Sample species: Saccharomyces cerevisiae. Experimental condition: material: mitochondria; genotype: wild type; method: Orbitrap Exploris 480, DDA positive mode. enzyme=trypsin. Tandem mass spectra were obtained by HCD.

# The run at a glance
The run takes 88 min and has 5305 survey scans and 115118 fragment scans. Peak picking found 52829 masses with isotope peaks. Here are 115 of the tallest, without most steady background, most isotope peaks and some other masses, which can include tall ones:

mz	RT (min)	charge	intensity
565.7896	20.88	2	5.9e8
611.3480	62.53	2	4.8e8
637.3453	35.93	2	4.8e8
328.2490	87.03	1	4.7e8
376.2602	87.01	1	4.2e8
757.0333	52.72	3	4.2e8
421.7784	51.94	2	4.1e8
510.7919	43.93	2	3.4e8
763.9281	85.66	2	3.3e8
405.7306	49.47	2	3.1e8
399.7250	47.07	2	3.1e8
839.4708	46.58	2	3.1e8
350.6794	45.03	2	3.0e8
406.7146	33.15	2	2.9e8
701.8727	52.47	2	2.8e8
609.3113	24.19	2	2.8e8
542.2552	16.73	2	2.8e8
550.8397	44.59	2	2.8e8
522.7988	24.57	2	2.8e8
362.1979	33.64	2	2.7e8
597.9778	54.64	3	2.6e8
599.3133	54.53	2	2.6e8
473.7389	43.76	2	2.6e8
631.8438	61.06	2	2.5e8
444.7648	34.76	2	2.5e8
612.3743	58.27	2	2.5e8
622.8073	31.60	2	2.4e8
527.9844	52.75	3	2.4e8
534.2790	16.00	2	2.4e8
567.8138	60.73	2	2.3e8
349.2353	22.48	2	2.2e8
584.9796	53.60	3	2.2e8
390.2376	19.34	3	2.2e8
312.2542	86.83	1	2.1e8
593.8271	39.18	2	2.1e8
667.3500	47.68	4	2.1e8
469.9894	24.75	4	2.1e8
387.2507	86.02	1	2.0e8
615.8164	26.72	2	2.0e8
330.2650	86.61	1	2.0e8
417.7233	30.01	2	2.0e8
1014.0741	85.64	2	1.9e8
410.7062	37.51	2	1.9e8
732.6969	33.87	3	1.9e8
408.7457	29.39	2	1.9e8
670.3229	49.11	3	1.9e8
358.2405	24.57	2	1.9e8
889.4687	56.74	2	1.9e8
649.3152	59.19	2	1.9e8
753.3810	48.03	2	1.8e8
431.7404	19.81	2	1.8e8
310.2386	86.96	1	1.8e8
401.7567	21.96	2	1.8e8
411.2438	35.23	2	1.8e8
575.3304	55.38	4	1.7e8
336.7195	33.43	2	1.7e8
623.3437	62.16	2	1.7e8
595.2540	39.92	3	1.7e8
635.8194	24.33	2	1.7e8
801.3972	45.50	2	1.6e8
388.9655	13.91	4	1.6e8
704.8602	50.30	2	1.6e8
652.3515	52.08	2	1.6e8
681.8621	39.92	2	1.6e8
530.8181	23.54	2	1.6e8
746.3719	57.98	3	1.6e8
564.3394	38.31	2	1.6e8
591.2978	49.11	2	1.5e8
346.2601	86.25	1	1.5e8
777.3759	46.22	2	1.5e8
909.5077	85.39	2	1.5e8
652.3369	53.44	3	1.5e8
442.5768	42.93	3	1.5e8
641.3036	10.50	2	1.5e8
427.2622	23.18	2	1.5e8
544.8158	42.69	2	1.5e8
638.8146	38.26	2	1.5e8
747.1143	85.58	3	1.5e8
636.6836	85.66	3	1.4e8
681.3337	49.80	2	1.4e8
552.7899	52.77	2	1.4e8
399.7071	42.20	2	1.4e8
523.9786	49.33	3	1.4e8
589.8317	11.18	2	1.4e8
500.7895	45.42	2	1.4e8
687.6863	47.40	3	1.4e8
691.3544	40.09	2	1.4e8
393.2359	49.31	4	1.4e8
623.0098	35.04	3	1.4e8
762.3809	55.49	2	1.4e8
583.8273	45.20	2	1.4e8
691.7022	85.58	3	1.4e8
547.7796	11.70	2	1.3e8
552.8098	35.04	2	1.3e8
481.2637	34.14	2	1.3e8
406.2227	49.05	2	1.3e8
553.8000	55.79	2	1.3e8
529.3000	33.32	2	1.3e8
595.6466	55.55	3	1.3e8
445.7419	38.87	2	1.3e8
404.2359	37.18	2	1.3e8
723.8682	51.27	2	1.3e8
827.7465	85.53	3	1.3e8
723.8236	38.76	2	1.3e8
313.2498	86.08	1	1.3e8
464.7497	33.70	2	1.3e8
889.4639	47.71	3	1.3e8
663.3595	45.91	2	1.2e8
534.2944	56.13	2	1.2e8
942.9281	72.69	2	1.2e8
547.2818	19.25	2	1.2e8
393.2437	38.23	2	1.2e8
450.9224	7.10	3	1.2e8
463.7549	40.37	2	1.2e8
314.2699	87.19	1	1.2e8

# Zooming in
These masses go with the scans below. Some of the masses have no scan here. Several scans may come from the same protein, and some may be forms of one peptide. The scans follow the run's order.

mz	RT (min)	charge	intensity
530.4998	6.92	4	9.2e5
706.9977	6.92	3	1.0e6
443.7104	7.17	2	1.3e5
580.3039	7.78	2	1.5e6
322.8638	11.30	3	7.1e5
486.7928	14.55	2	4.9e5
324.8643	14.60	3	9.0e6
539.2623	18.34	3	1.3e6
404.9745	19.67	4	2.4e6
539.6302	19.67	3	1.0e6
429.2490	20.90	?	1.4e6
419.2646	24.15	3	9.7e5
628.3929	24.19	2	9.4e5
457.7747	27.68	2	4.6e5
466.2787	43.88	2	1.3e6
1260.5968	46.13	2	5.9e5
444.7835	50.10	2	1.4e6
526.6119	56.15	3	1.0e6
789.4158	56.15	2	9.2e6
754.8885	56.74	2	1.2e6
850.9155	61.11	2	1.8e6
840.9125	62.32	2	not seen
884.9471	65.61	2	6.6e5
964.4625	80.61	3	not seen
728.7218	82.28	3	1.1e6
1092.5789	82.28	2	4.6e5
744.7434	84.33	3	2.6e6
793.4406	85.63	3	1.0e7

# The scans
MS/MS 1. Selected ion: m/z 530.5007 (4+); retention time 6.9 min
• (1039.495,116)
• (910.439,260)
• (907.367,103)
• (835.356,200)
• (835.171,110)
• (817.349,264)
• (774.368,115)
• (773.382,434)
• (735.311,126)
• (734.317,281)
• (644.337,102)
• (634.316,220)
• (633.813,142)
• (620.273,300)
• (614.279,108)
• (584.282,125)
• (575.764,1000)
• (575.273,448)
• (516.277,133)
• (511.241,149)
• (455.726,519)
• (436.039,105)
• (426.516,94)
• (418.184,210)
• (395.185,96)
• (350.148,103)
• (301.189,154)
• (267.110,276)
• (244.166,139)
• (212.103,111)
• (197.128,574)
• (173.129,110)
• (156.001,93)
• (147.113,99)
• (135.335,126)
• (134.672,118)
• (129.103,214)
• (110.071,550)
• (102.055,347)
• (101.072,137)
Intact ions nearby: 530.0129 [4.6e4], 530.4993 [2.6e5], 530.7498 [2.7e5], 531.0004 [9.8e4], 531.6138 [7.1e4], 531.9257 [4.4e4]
Identified fragments: 147.113: y1, 244.166: y2, 301.189: y3, 516.277: y5, 644.337: y6, 773.382: y7, 910.439: y8, 455.726: y8²⁺, 1039.495: y9, 584.282: y10²⁺, 633.813: y11²⁺, 129.103: y1-H2O, 511.241: y9-H2O²⁺, 575.273: y10-H2O²⁺, 575.764: y10-NH3²⁺, 620.273: b5-H2O, 734.317: b6-H2O, 835.356: b7-H2O, 418.184: b7-H2O²⁺, 102.055: a1, 267.110: EH internal, 101.072: immonium Q, 110.071: immonium H, 634.316: y11²⁺+i
Rank 1: ELEHENTVQEHEQNTGPK
Chance of being right: 0.99
Next best: n/a

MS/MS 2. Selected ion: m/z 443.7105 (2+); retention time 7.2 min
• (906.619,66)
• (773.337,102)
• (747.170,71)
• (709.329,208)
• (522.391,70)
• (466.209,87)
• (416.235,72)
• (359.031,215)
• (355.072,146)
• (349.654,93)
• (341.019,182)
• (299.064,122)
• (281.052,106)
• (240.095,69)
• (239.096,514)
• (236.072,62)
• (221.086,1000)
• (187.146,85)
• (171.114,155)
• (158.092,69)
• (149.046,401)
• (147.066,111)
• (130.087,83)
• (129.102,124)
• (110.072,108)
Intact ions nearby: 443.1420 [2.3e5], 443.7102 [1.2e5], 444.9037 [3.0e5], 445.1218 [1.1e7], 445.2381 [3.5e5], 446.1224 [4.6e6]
Identified fragments: 466.209: y4, 773.337: y7, 171.114: b2, 158.092: y1-NH3, 349.654: y6-H2O²⁺, 709.329: y7-CH4SO
Rank 1: IGSYSGM(+15.99)R
Chance of being right: 0.90
Next best: n/a

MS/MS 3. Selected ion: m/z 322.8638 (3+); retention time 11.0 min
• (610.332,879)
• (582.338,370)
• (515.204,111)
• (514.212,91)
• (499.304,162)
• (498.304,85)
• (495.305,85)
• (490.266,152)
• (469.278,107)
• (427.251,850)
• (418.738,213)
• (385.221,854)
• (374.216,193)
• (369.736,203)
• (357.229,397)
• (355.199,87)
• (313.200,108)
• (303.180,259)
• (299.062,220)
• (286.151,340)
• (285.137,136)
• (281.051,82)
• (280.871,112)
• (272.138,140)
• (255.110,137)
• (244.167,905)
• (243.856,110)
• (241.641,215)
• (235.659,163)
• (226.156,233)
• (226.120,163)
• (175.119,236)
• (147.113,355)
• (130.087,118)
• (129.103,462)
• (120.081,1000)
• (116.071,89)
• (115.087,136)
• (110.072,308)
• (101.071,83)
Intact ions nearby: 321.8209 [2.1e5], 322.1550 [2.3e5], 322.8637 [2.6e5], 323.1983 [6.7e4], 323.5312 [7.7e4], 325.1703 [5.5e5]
Identified fragments: 147.113: y1, 244.167: y2, 469.278: y4, 369.736: y6²⁺, 427.251: y7²⁺, 385.221: b3, 498.304: b4, 129.103: y1-H2O, 130.087: y1-NH3, 226.156: y2-H2O, 355.199: y3-NH3, 418.738: y7-NH3²⁺, 357.229: a3, 495.305: RIPQ internal, 101.071: immonium Q
Rank 1: IDRIPQPK
Chance of being right: 0.99
Next best: n/a

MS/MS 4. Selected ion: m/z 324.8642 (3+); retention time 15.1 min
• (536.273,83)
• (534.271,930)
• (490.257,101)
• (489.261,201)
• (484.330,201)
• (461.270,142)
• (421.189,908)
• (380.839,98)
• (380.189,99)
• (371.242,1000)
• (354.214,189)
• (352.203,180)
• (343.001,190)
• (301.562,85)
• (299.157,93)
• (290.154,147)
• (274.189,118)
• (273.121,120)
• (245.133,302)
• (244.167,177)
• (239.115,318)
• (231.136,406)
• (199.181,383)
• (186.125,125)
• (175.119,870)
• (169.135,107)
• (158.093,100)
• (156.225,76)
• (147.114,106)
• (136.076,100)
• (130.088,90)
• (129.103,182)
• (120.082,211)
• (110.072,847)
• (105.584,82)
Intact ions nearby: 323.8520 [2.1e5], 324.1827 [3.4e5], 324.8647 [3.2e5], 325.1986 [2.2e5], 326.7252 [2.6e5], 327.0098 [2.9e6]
Identified fragments: 175.119: y1, 274.189: y2, 371.242: y3, 186.125: y3²⁺, 484.330: y4, 239.115: b2, 352.203: b3, 489.261: b4, 245.133: b4²⁺, 158.093: y1-NH3, 354.214: y3-NH3, 110.072: immonium H
Rank 1: HTLHLPVR
Chance of being right: 0.99
Next best: n/a

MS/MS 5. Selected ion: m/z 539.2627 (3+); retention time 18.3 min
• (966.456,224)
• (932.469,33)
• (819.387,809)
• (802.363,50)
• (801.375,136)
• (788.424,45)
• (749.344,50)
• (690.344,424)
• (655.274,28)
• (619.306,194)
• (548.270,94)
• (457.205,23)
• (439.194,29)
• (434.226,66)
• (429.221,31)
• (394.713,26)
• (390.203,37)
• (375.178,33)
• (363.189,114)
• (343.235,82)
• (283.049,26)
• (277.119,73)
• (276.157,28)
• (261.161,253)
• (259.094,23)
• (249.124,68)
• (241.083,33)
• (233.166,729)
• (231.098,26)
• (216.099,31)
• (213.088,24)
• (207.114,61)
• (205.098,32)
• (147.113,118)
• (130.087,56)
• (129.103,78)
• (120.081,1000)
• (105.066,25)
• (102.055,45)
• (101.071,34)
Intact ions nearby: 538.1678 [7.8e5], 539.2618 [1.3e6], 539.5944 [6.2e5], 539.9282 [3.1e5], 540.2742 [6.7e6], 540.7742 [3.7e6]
Identified fragments: 147.113: y1, 343.235: y3, 129.103: y1-H2O, 130.087: y1-NH3, 207.114: a2, 101.071: immonium Q, 102.055: immonium E, 120.081: immonium F
Rank 1: FSQEEESGHEIPVK
Chance of being right: 0.60
Next best: n/a

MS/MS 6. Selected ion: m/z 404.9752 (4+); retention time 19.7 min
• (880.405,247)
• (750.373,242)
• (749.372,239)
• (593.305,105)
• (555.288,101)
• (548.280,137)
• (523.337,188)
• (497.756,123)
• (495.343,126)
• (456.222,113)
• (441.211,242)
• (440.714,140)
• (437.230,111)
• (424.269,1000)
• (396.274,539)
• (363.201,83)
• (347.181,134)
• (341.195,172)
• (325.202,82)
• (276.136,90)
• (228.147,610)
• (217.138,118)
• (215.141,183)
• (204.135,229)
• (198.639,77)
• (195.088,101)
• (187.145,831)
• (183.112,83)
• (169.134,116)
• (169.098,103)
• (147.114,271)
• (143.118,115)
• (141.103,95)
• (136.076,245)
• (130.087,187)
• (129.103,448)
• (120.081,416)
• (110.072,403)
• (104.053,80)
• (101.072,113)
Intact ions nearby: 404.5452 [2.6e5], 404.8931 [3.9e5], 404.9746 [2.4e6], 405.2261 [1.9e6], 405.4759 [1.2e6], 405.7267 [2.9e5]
Identified fragments: 147.114: y1, 204.135: y2, 341.195: y3, 456.222: y4, 555.288: y5, 749.372: y7, 880.405: y8, 440.714: y8²⁺, 228.147: b2, 325.202: b3, 424.269: b4, 523.337: b5, 129.103: y1-H2O, 130.087: y1-NH3, 396.274: a4, 495.343: a5, 141.103: AP-CO internal, 169.098: AP internal, 187.145: TI-CO internal, 195.088: GH internal, 215.141: TI internal, 104.053: immonium M, 110.072: immonium H
Rank 1: RAPVVTIMGHVDHGK
Chance of being right: 0.99
Next best: n/a

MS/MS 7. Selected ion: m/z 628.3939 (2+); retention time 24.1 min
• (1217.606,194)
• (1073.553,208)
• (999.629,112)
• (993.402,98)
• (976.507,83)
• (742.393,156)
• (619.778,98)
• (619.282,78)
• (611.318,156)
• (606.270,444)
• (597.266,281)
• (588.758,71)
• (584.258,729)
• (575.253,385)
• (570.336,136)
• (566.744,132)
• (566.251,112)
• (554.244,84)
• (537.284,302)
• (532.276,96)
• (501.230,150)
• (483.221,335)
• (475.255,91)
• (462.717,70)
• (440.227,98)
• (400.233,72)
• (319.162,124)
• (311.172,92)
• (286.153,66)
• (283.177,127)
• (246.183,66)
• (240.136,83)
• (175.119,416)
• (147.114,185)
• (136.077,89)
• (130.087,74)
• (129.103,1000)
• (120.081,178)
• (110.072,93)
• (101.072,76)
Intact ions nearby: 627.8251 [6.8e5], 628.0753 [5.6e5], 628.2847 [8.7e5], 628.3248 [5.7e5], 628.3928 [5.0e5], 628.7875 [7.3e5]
Identified fragments: 147.114: y1, 246.183: y2, 999.629: y10, 129.103: y1-H2O, 130.087: y1-NH3, 240.136: b2-NH3, 101.072: immonium Q
Rank 1: KQVGNVATVLVK
Chance of being right: 0.90
Next best: n/a

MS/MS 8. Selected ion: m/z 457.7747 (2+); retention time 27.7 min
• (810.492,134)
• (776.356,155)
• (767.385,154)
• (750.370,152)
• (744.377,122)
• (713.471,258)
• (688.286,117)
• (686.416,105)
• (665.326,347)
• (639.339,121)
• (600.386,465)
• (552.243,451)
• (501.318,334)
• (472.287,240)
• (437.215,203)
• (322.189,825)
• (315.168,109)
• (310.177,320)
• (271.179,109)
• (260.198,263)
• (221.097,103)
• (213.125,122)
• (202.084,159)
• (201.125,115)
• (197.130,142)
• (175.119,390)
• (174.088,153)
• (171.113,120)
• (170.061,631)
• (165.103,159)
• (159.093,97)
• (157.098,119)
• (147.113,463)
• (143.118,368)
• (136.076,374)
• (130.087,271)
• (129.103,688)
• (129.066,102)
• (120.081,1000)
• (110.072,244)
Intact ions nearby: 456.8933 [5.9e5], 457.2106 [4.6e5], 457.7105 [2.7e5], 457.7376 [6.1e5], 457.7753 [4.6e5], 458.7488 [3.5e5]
Identified fragments: 175.119: y1, 501.318: y4, 600.386: y5, 713.471: y6, 202.084: b2, 315.168: b3, 174.088: a2
Rank 1: NSLVQVVR
Chance of being right: 0.98
Next best: n/a

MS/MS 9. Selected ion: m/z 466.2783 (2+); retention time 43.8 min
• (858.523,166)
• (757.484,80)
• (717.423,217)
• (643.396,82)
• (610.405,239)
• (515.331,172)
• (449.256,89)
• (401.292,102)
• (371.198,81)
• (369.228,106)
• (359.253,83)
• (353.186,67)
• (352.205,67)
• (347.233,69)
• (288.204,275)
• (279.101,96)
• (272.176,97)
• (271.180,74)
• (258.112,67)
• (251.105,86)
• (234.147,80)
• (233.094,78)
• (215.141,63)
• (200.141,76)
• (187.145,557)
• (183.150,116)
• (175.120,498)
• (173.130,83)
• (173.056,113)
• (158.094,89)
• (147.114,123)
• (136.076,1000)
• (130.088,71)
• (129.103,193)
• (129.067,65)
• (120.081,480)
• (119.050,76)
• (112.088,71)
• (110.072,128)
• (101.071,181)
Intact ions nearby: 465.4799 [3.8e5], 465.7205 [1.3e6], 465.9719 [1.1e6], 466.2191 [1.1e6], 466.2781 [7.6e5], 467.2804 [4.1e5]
Identified fragments: 147.114: y1, 234.147: y2, 347.233: y3, 717.423: y6, 215.141: b2, 129.103: y1-H2O, 130.088: y1-NH3, 187.145: a2, 101.071: immonium Q
Rank 1: TIEQLLSK
Chance of being right: 0.99
Next best: n/a

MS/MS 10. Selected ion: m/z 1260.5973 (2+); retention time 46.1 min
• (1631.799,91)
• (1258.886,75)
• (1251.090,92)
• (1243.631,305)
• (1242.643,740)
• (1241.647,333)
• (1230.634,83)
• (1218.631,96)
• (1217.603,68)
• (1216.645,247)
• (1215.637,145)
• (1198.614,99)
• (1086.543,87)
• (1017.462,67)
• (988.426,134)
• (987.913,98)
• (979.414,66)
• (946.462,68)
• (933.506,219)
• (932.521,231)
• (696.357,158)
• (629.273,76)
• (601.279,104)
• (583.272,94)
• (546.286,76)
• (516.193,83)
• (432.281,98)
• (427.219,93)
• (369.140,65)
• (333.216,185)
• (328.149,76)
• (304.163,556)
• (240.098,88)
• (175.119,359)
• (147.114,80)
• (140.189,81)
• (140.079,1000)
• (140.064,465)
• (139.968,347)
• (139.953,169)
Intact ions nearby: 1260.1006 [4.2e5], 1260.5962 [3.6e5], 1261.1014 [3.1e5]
Identified fragments: 147.114: y1, 333.216: y3, 432.281: y4, 1631.799: y14, 516.193: b4, 629.273: b5, 1017.462: b8, 987.913: b16²⁺, 240.098: b2-H2O, 369.140: b3-H2O, 979.414: b16-NH3²⁺, 1251.090: parent-H2O²⁺
Rank 1: EQEEIMKEEEQQEENAIVSVK selected as M+1
Chance of being right: 0.80
Next best: n/a

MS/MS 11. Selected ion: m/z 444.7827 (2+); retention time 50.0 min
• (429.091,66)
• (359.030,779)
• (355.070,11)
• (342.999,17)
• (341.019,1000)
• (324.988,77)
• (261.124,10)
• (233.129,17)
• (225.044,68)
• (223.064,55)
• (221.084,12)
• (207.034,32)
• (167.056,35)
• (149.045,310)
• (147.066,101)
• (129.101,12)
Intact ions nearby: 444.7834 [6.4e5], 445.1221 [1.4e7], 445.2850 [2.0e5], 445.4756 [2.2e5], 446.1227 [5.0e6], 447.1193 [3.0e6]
Identified fragments: -
Rank 1: unassigned

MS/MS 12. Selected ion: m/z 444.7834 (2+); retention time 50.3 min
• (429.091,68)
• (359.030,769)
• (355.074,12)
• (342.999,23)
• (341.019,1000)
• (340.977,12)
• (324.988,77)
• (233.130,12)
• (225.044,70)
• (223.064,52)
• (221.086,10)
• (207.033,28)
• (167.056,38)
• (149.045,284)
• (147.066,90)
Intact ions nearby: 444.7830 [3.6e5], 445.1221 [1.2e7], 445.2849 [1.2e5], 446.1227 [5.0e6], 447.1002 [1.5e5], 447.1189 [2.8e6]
Identified fragments: 233.130: a2
Rank 1: PYLIALAK
Chance of being right: 0.35
Next best: n/a

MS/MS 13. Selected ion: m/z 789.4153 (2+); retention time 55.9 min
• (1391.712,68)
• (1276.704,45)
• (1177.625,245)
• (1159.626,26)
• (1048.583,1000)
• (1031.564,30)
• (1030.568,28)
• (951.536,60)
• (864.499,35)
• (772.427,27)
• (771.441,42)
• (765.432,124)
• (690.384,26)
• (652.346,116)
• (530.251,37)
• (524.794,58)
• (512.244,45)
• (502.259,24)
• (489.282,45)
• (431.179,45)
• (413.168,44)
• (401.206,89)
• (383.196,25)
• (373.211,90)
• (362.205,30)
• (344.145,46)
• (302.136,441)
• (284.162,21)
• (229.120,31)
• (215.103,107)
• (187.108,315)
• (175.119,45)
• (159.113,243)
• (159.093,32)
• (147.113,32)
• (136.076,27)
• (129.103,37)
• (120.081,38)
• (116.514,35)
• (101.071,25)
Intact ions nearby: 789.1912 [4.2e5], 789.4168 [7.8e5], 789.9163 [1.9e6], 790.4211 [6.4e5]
Identified fragments: 175.119: y1, 489.282: y4, 652.346: y5, 765.432: y6, 864.499: y7, 951.536: y8, 1048.583: y9, 524.794: y9²⁺, 1177.625: y10, 1276.704: y11, 1391.712: y12, 187.108: b2, 302.136: b3, 401.206: b4, 530.251: b5, 1030.568: y9-H2O, 1031.564: y9-NH3, 1159.626: y10-H2O, 383.196: b4-H2O, 512.244: b5-H2O, 159.113: a2, 373.211: a4, 215.103: VD internal, 229.120: VE internal, 284.162: PSV internal, 344.145: DVE internal, 136.076: immonium Y
Rank 1: SVDVEPSVLYSNLR
Chance of being right: 0.99
Next best: n/a

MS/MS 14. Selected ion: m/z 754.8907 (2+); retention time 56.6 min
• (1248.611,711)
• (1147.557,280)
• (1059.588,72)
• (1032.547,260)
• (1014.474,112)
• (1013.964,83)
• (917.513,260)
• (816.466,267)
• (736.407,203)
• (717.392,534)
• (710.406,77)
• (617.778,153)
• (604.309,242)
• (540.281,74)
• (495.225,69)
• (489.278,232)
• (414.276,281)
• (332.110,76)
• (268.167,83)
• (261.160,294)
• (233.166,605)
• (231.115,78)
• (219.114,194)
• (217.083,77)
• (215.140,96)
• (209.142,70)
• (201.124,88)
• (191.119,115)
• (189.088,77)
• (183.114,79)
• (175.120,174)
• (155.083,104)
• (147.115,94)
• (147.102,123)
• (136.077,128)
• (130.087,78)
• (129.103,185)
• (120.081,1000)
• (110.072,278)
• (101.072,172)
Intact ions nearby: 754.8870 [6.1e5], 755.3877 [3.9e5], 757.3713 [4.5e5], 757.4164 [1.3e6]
Identified fragments: 175.120: y1, 489.278: y4, 604.309: y5, 717.392: y6, 816.466: y7, 917.513: y8, 1032.547: y9, 1147.557: y10, 1248.611: y11, 261.160: b2, 233.166: a2, 183.114: TV-H2O internal, 189.088: TD-CO internal, 201.124: TV internal, 217.083: TD internal, 332.110: TDD internal, 120.081: immonium F
Rank 1: LFTDDTVLDNVTR
Chance of being right: 0.99
Next best: n/a

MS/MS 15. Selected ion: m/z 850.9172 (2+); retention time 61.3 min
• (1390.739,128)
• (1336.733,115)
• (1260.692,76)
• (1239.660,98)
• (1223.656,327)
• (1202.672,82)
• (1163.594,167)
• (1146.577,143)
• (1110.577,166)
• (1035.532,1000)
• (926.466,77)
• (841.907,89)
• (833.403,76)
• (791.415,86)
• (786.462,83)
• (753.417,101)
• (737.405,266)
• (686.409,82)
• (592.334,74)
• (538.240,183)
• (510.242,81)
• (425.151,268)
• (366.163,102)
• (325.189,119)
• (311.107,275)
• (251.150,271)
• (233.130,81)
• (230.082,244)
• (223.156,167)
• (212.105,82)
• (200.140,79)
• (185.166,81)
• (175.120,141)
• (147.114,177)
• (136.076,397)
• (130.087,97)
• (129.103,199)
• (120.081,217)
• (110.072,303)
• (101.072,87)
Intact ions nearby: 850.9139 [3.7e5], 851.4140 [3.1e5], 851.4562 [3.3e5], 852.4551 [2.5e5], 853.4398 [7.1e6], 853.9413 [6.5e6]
Identified fragments: 175.120: y1, 791.415: y7, 1035.532: y9, 1163.594: y10, 1390.739: y12, 311.107: b2, 425.151: b3, 538.240: b4, 1146.577: y10-NH3, 510.242: a4, 841.907: parent-H2O²⁺, 101.072: immonium Q, 120.081: immonium F, 136.076: immonium Y
Rank 1: YM(+15.99)NLQPFGTDVMLR
Chance of being right: 0.90
Next best: n/a

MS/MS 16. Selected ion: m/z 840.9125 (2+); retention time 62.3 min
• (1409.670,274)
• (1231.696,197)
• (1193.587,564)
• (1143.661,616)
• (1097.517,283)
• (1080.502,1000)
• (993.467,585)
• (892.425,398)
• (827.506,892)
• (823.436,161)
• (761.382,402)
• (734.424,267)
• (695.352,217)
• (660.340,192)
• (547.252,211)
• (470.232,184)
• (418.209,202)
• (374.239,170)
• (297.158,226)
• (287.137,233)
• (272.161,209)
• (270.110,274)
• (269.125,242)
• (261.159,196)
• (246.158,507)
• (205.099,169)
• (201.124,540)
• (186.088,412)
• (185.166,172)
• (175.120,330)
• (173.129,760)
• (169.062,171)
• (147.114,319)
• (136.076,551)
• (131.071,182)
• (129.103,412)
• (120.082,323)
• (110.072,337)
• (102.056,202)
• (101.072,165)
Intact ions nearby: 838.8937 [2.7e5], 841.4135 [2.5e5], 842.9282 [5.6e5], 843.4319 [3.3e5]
Identified fragments: 175.120: y1, 246.158: y2, 418.209: y4, 547.252: y5, 660.340: y6, 761.382: y7, 892.425: y8, 993.467: y9, 1080.502: y10, 1193.587: y11, 1409.670: y13, 201.124: b2, 272.161: b3, 470.232: b5-H2O, 173.129: a2, 102.056: immonium E
Rank 1: SIASELSTMTIEGDAR
Chance of being right: 0.99
Next best: n/a

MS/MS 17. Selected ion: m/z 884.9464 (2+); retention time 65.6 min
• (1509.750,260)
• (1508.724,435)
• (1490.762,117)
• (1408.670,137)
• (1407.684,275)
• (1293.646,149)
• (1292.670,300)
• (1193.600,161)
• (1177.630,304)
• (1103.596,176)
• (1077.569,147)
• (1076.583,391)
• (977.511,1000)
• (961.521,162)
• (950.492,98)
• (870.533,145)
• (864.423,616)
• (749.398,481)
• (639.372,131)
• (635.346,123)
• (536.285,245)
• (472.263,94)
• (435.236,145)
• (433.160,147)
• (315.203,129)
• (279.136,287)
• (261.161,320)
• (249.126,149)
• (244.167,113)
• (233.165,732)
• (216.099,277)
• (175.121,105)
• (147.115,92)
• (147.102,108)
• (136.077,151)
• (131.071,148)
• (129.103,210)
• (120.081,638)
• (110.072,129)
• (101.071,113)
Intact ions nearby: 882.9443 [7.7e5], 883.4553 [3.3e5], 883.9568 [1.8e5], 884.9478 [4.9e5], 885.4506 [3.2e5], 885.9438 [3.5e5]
Compared with scan 14, this peptide measures about 260.11 Da heavier. Recurring here: scan 14's b2. Shifted by that mass: scan 14's y1 to 435.236 (y3 here), y4 to 749.398 (y6 here), y5 to 864.423 (y7 here), y6 to 977.511 (y8 here), y7 to 1076.583 (y9 here).
Identified fragments: 279.136: y2, 435.236: y3, 536.285: y4, 635.346: y5, 749.398: y6, 864.423: y7, 977.511: y8, 1076.583: y9, 1177.630: y10, 1292.670: y11, 1407.684: y12, 1508.724: y13, 261.161: b2, 1490.762: b13, 233.165: a2, 249.126: FT internal, 433.160: TDDT internal, 120.081: immonium F, 136.077: immonium Y
Rank 1: LFTDDTVLDNVTRPY
Chance of being right: 0.99
Next best: n/a

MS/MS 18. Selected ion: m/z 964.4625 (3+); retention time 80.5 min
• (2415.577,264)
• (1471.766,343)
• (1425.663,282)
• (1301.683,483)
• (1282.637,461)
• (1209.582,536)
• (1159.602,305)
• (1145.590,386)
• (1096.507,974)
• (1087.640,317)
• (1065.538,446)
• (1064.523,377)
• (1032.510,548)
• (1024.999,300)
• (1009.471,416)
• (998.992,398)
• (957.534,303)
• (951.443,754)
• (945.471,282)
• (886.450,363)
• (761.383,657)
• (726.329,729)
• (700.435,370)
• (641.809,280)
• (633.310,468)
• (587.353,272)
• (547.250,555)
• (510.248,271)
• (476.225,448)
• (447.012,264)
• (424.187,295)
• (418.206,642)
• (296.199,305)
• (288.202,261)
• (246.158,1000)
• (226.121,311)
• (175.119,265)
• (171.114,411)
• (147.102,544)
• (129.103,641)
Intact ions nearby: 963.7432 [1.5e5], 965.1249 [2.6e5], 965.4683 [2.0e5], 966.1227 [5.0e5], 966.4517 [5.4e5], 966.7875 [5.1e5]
Compared with scan 16, the neutral mass is about 1210.56 Da heavier. Recurring here: that scan's y1, y2, y4, y5 and y7.
Identified fragments: 175.119: y1, 246.158: y2, 418.206: y4, 547.250: y5, 761.383: y7, 1009.471: y9, 1096.507: y10, 1209.582: y11, 1425.663: y13, 510.248: b4, 726.329: b6, 951.443: b8, 476.225: b8²⁺, 1064.523: b9, 641.809: b11²⁺, 945.471: y9-CH4SO, 1145.590: y11-CH4SO, 226.121: PQ internal
Rank 1: MHQLSEPQIMSIASELSTM(+15.99)TIEGDAR
Chance of being right: 0.99
Next best: n/a

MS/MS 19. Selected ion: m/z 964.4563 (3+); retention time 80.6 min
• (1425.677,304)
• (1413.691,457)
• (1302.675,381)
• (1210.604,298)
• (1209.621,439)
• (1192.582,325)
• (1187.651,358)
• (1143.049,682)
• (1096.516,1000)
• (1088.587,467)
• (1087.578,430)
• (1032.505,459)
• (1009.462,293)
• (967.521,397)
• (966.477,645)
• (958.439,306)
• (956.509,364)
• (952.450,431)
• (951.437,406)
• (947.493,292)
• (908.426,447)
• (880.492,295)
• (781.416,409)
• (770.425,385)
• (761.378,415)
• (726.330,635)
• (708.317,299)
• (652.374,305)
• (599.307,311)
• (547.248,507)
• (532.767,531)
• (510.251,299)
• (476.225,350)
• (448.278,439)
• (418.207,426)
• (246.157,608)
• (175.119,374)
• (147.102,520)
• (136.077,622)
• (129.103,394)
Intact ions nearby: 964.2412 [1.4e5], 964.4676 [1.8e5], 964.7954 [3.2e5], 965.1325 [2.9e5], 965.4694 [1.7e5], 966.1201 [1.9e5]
Same precursor as scan 18 and at about the same time. The peaks in common include that scan's y1, y2, y4, y5, y7, y9, y10 and y13.
Identified fragments: 175.119: y1, 246.157: y2, 418.207: y4, 547.248: y5, 761.378: y7, 908.426: y8, 1009.462: y9, 1096.516: y10, 1425.677: y13, 510.251: b4, 726.330: b6, 951.437: b8, 476.225: b8²⁺, 532.767: b9²⁺, 1032.505: y10-CH4SO, 708.317: b6-H2O
Rank 1: MHQLSEPQIMSIASELSTM(+15.99)TIEGDAR
Chance of being right: 0.90
Next best: n/a

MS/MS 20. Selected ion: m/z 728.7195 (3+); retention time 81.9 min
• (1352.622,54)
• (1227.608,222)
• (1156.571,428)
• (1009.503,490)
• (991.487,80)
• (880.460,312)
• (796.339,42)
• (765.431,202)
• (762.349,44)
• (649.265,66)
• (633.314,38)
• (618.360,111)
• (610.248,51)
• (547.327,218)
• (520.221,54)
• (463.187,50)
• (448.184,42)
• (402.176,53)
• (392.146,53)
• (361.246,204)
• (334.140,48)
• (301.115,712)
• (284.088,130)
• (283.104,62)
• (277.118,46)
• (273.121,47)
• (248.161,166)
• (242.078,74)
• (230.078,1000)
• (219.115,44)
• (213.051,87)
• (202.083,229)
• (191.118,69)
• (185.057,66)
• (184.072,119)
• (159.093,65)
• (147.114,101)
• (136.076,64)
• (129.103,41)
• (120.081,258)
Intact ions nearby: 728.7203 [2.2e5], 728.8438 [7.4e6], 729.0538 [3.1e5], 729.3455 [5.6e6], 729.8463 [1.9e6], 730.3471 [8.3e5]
Identified fragments: 147.114: y1, 129.103: y1-H2O, 136.076: immonium Y
Rank 1: IPSTLLIMATAYNYGNVQSK
Chance of being right: 0.60
Next best: n/a
Likely co-fragmented peptide: NDAFEDFAWLTK/2 at m/z 728.84, with 230.078: b2, 248.161: y2, 301.115: b3, 361.246: y3, 448.184: b4, 547.327: y4, 618.360: y5, 765.431: y6, 880.460: y7, 1009.503: y8, 1156.571: y9, 1227.608: y10

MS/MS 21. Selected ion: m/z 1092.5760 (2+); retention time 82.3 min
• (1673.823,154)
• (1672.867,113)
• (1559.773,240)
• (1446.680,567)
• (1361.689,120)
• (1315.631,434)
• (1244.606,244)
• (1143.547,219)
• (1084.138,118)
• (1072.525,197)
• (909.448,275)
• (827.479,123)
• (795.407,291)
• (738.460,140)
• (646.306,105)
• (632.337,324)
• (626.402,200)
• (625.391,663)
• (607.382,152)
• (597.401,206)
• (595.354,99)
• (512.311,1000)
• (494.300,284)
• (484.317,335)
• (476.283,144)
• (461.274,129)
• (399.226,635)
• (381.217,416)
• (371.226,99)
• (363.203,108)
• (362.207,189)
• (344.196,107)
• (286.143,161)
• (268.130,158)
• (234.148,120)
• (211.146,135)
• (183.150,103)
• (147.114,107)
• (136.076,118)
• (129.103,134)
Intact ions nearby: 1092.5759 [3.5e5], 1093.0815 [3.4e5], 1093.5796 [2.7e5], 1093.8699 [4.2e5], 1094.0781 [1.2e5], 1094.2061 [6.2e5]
Identified fragments: 147.114: y1, 234.148: y2, 362.207: y3, 461.274: y4, 632.337: y6, 795.407: y7, 909.448: y8, 1072.525: y9, 1143.547: y10, 1244.606: y11, 1315.631: y12, 1446.680: y13, 1559.773: y14, 1672.867: y15, 211.146: b2, 399.226: b4, 512.311: b5, 625.391: b6, 129.103: y1-H2O, 344.196: y3-H2O, 381.217: b4-H2O, 494.300: b5-H2O, 607.382: b6-H2O, 183.150: a2, 484.317: a5, 597.401: a6, 268.130: PST-H2O internal, 286.143: PST internal, 136.076: immonium Y
Rank 1: IPSTLLIMATAYNYGNVQSK
Chance of being right: 0.99
Next best: n/a

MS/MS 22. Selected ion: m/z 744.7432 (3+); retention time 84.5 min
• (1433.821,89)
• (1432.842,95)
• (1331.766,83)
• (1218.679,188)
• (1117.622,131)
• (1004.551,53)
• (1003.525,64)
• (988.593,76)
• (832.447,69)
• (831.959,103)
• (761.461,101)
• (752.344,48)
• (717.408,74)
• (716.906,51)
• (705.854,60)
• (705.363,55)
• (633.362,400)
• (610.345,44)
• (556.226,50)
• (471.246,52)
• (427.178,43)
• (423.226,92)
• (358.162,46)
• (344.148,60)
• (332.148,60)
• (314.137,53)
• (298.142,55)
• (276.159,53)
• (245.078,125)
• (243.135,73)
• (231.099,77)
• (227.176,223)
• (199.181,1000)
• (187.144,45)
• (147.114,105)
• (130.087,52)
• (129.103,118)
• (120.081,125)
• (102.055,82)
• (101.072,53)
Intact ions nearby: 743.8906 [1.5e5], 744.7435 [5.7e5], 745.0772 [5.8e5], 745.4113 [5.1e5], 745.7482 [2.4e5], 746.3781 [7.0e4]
Identified fragments: 147.114: y1, 276.159: y2, 423.226: y3, 633.362: y5, 761.461: y6, 988.593: y8, 1117.622: y9, 1218.679: y10, 1331.766: y11, 716.906: y12²⁺, 831.959: y14²⁺, 1003.525: y17²⁺, 227.176: b2, 471.246: b4, 129.103: y1-H2O, 130.087: y1-NH3, 199.181: a2, 231.099: TE internal, 243.135: IE internal, 245.078: ED internal, 314.137: TET-H2O internal, 332.148: TET internal, 344.148: EDV internal, 358.162: IED internal, 102.055: immonium E, 120.081: immonium F, 717.408: y12²⁺+i
Rank 1: LIEDVTETLTENLKPIFEK
Chance of being right: 0.99
Next best: n/a

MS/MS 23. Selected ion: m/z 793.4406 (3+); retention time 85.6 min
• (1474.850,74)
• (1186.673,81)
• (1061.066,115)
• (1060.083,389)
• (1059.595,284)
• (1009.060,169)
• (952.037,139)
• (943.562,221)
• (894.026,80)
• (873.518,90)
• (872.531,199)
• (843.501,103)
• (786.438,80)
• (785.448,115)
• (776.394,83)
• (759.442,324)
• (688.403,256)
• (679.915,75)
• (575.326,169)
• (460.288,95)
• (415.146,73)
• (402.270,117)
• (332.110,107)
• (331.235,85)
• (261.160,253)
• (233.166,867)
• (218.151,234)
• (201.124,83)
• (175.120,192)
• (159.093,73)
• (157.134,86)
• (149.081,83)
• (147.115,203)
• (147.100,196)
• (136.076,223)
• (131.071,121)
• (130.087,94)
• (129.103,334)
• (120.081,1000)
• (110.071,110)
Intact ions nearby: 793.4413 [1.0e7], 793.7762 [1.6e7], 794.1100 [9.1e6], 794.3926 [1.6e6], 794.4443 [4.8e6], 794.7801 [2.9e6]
Identified fragments: 147.115: y1, 218.151: y2, 331.235: y3, 402.270: y4, 679.915: y12²⁺, 843.501: y15²⁺, 894.026: y16²⁺, 1009.060: y18²⁺, 1059.595: y19²⁺, 261.160: b2, 129.103: y1-H2O, 130.087: y1-NH3, 201.124: y2-NH3, 785.448: y14-NH3²⁺, 233.166: a2, 332.110: TDD internal, 120.081: immonium F, 136.076: immonium Y
Rank 1: LFTDDTVLDNVTRPYLIALAK
Chance of being right: 0.90
Next best: n/a

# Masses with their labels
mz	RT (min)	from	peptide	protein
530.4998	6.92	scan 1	ELEHENTVQEHEQNTGPK	IFM1
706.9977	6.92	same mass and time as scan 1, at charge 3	ELEHENTVQEHEQNTGPK	IFM1
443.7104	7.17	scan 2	IGSYSGM(+15.99)R	SWS2
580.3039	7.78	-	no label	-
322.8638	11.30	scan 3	IDRIPQPK	IFM1
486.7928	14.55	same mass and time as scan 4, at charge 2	HTLHLPVR	SWS2
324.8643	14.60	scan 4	HTLHLPVR	SWS2
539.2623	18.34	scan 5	FSQEEESGHEIPVK (uncertain)	INA17, if the peptide is right
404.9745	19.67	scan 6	RAPVVTIMGHVDHGK	IFM1
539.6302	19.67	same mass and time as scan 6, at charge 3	RAPVVTIMGHVDHGK	IFM1
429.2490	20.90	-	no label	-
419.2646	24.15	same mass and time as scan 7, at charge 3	KQVGNVATVLVK	IFM1
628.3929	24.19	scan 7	KQVGNVATVLVK	IFM1
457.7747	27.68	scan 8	NSLVQVVR	IFM1
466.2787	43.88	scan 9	TIEQLLSK	SNF7
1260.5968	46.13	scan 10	EQEEIMKEEEQQEENAIVSVK selected as M+1 (uncertain)	YLH47, if the peptide is right
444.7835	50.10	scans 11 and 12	PYLIALAK (only a guess)	YLH47, if the peptide is right
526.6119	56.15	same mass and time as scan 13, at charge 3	SVDVEPSVLYSNLR	YLH47
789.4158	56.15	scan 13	SVDVEPSVLYSNLR	YLH47
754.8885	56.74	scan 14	LFTDDTVLDNVTR	YLH47
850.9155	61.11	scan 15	YM(+15.99)NLQPFGTDVMLR	YLH47
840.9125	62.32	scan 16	SIASELSTMTIEGDAR	SWS2
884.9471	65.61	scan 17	LFTDDTVLDNVTRPY	YLH47
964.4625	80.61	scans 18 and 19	MHQLSEPQIMSIASELSTM(+15.99)TIEGDAR	SWS2
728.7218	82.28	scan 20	IPSTLLIMATAYNYGNVQSK (uncertain)	YLH47, if the peptide is right
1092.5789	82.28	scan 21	IPSTLLIMATAYNYGNVQSK	YLH47
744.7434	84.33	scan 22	LIEDVTETLTENLKPIFEK	IFM1
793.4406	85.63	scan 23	LFTDDTVLDNVTRPYLIALAK	YLH47

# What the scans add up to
- Scans 1, 3, 6, 7, 8 and 22: 6 peptides of Translation initiation factor IF-2, mitochondrial (IFM1, P25038). These scans cover residues 144-158, 256-263, 340-351, 452-469, 555-573 and 609-616 of its 676 residues.
- Scans 2, 4, 16, 18 and 19: 4 peptides of Small ribosomal subunit protein uS13m (SWS2, P53937). These scans cover residues 47-72 and 85-100 of its 143 residues.
- Scans 13, 14, 15, 17, 21 and 23: 6 peptides of LETM1 domain-containing protein YLH47, mitochondrial (YLH47, Q06493). These scans cover residues 237-271, 312-325 and 336-355 of its 454 residues. Scans 10, 12 and 20 may belong here too.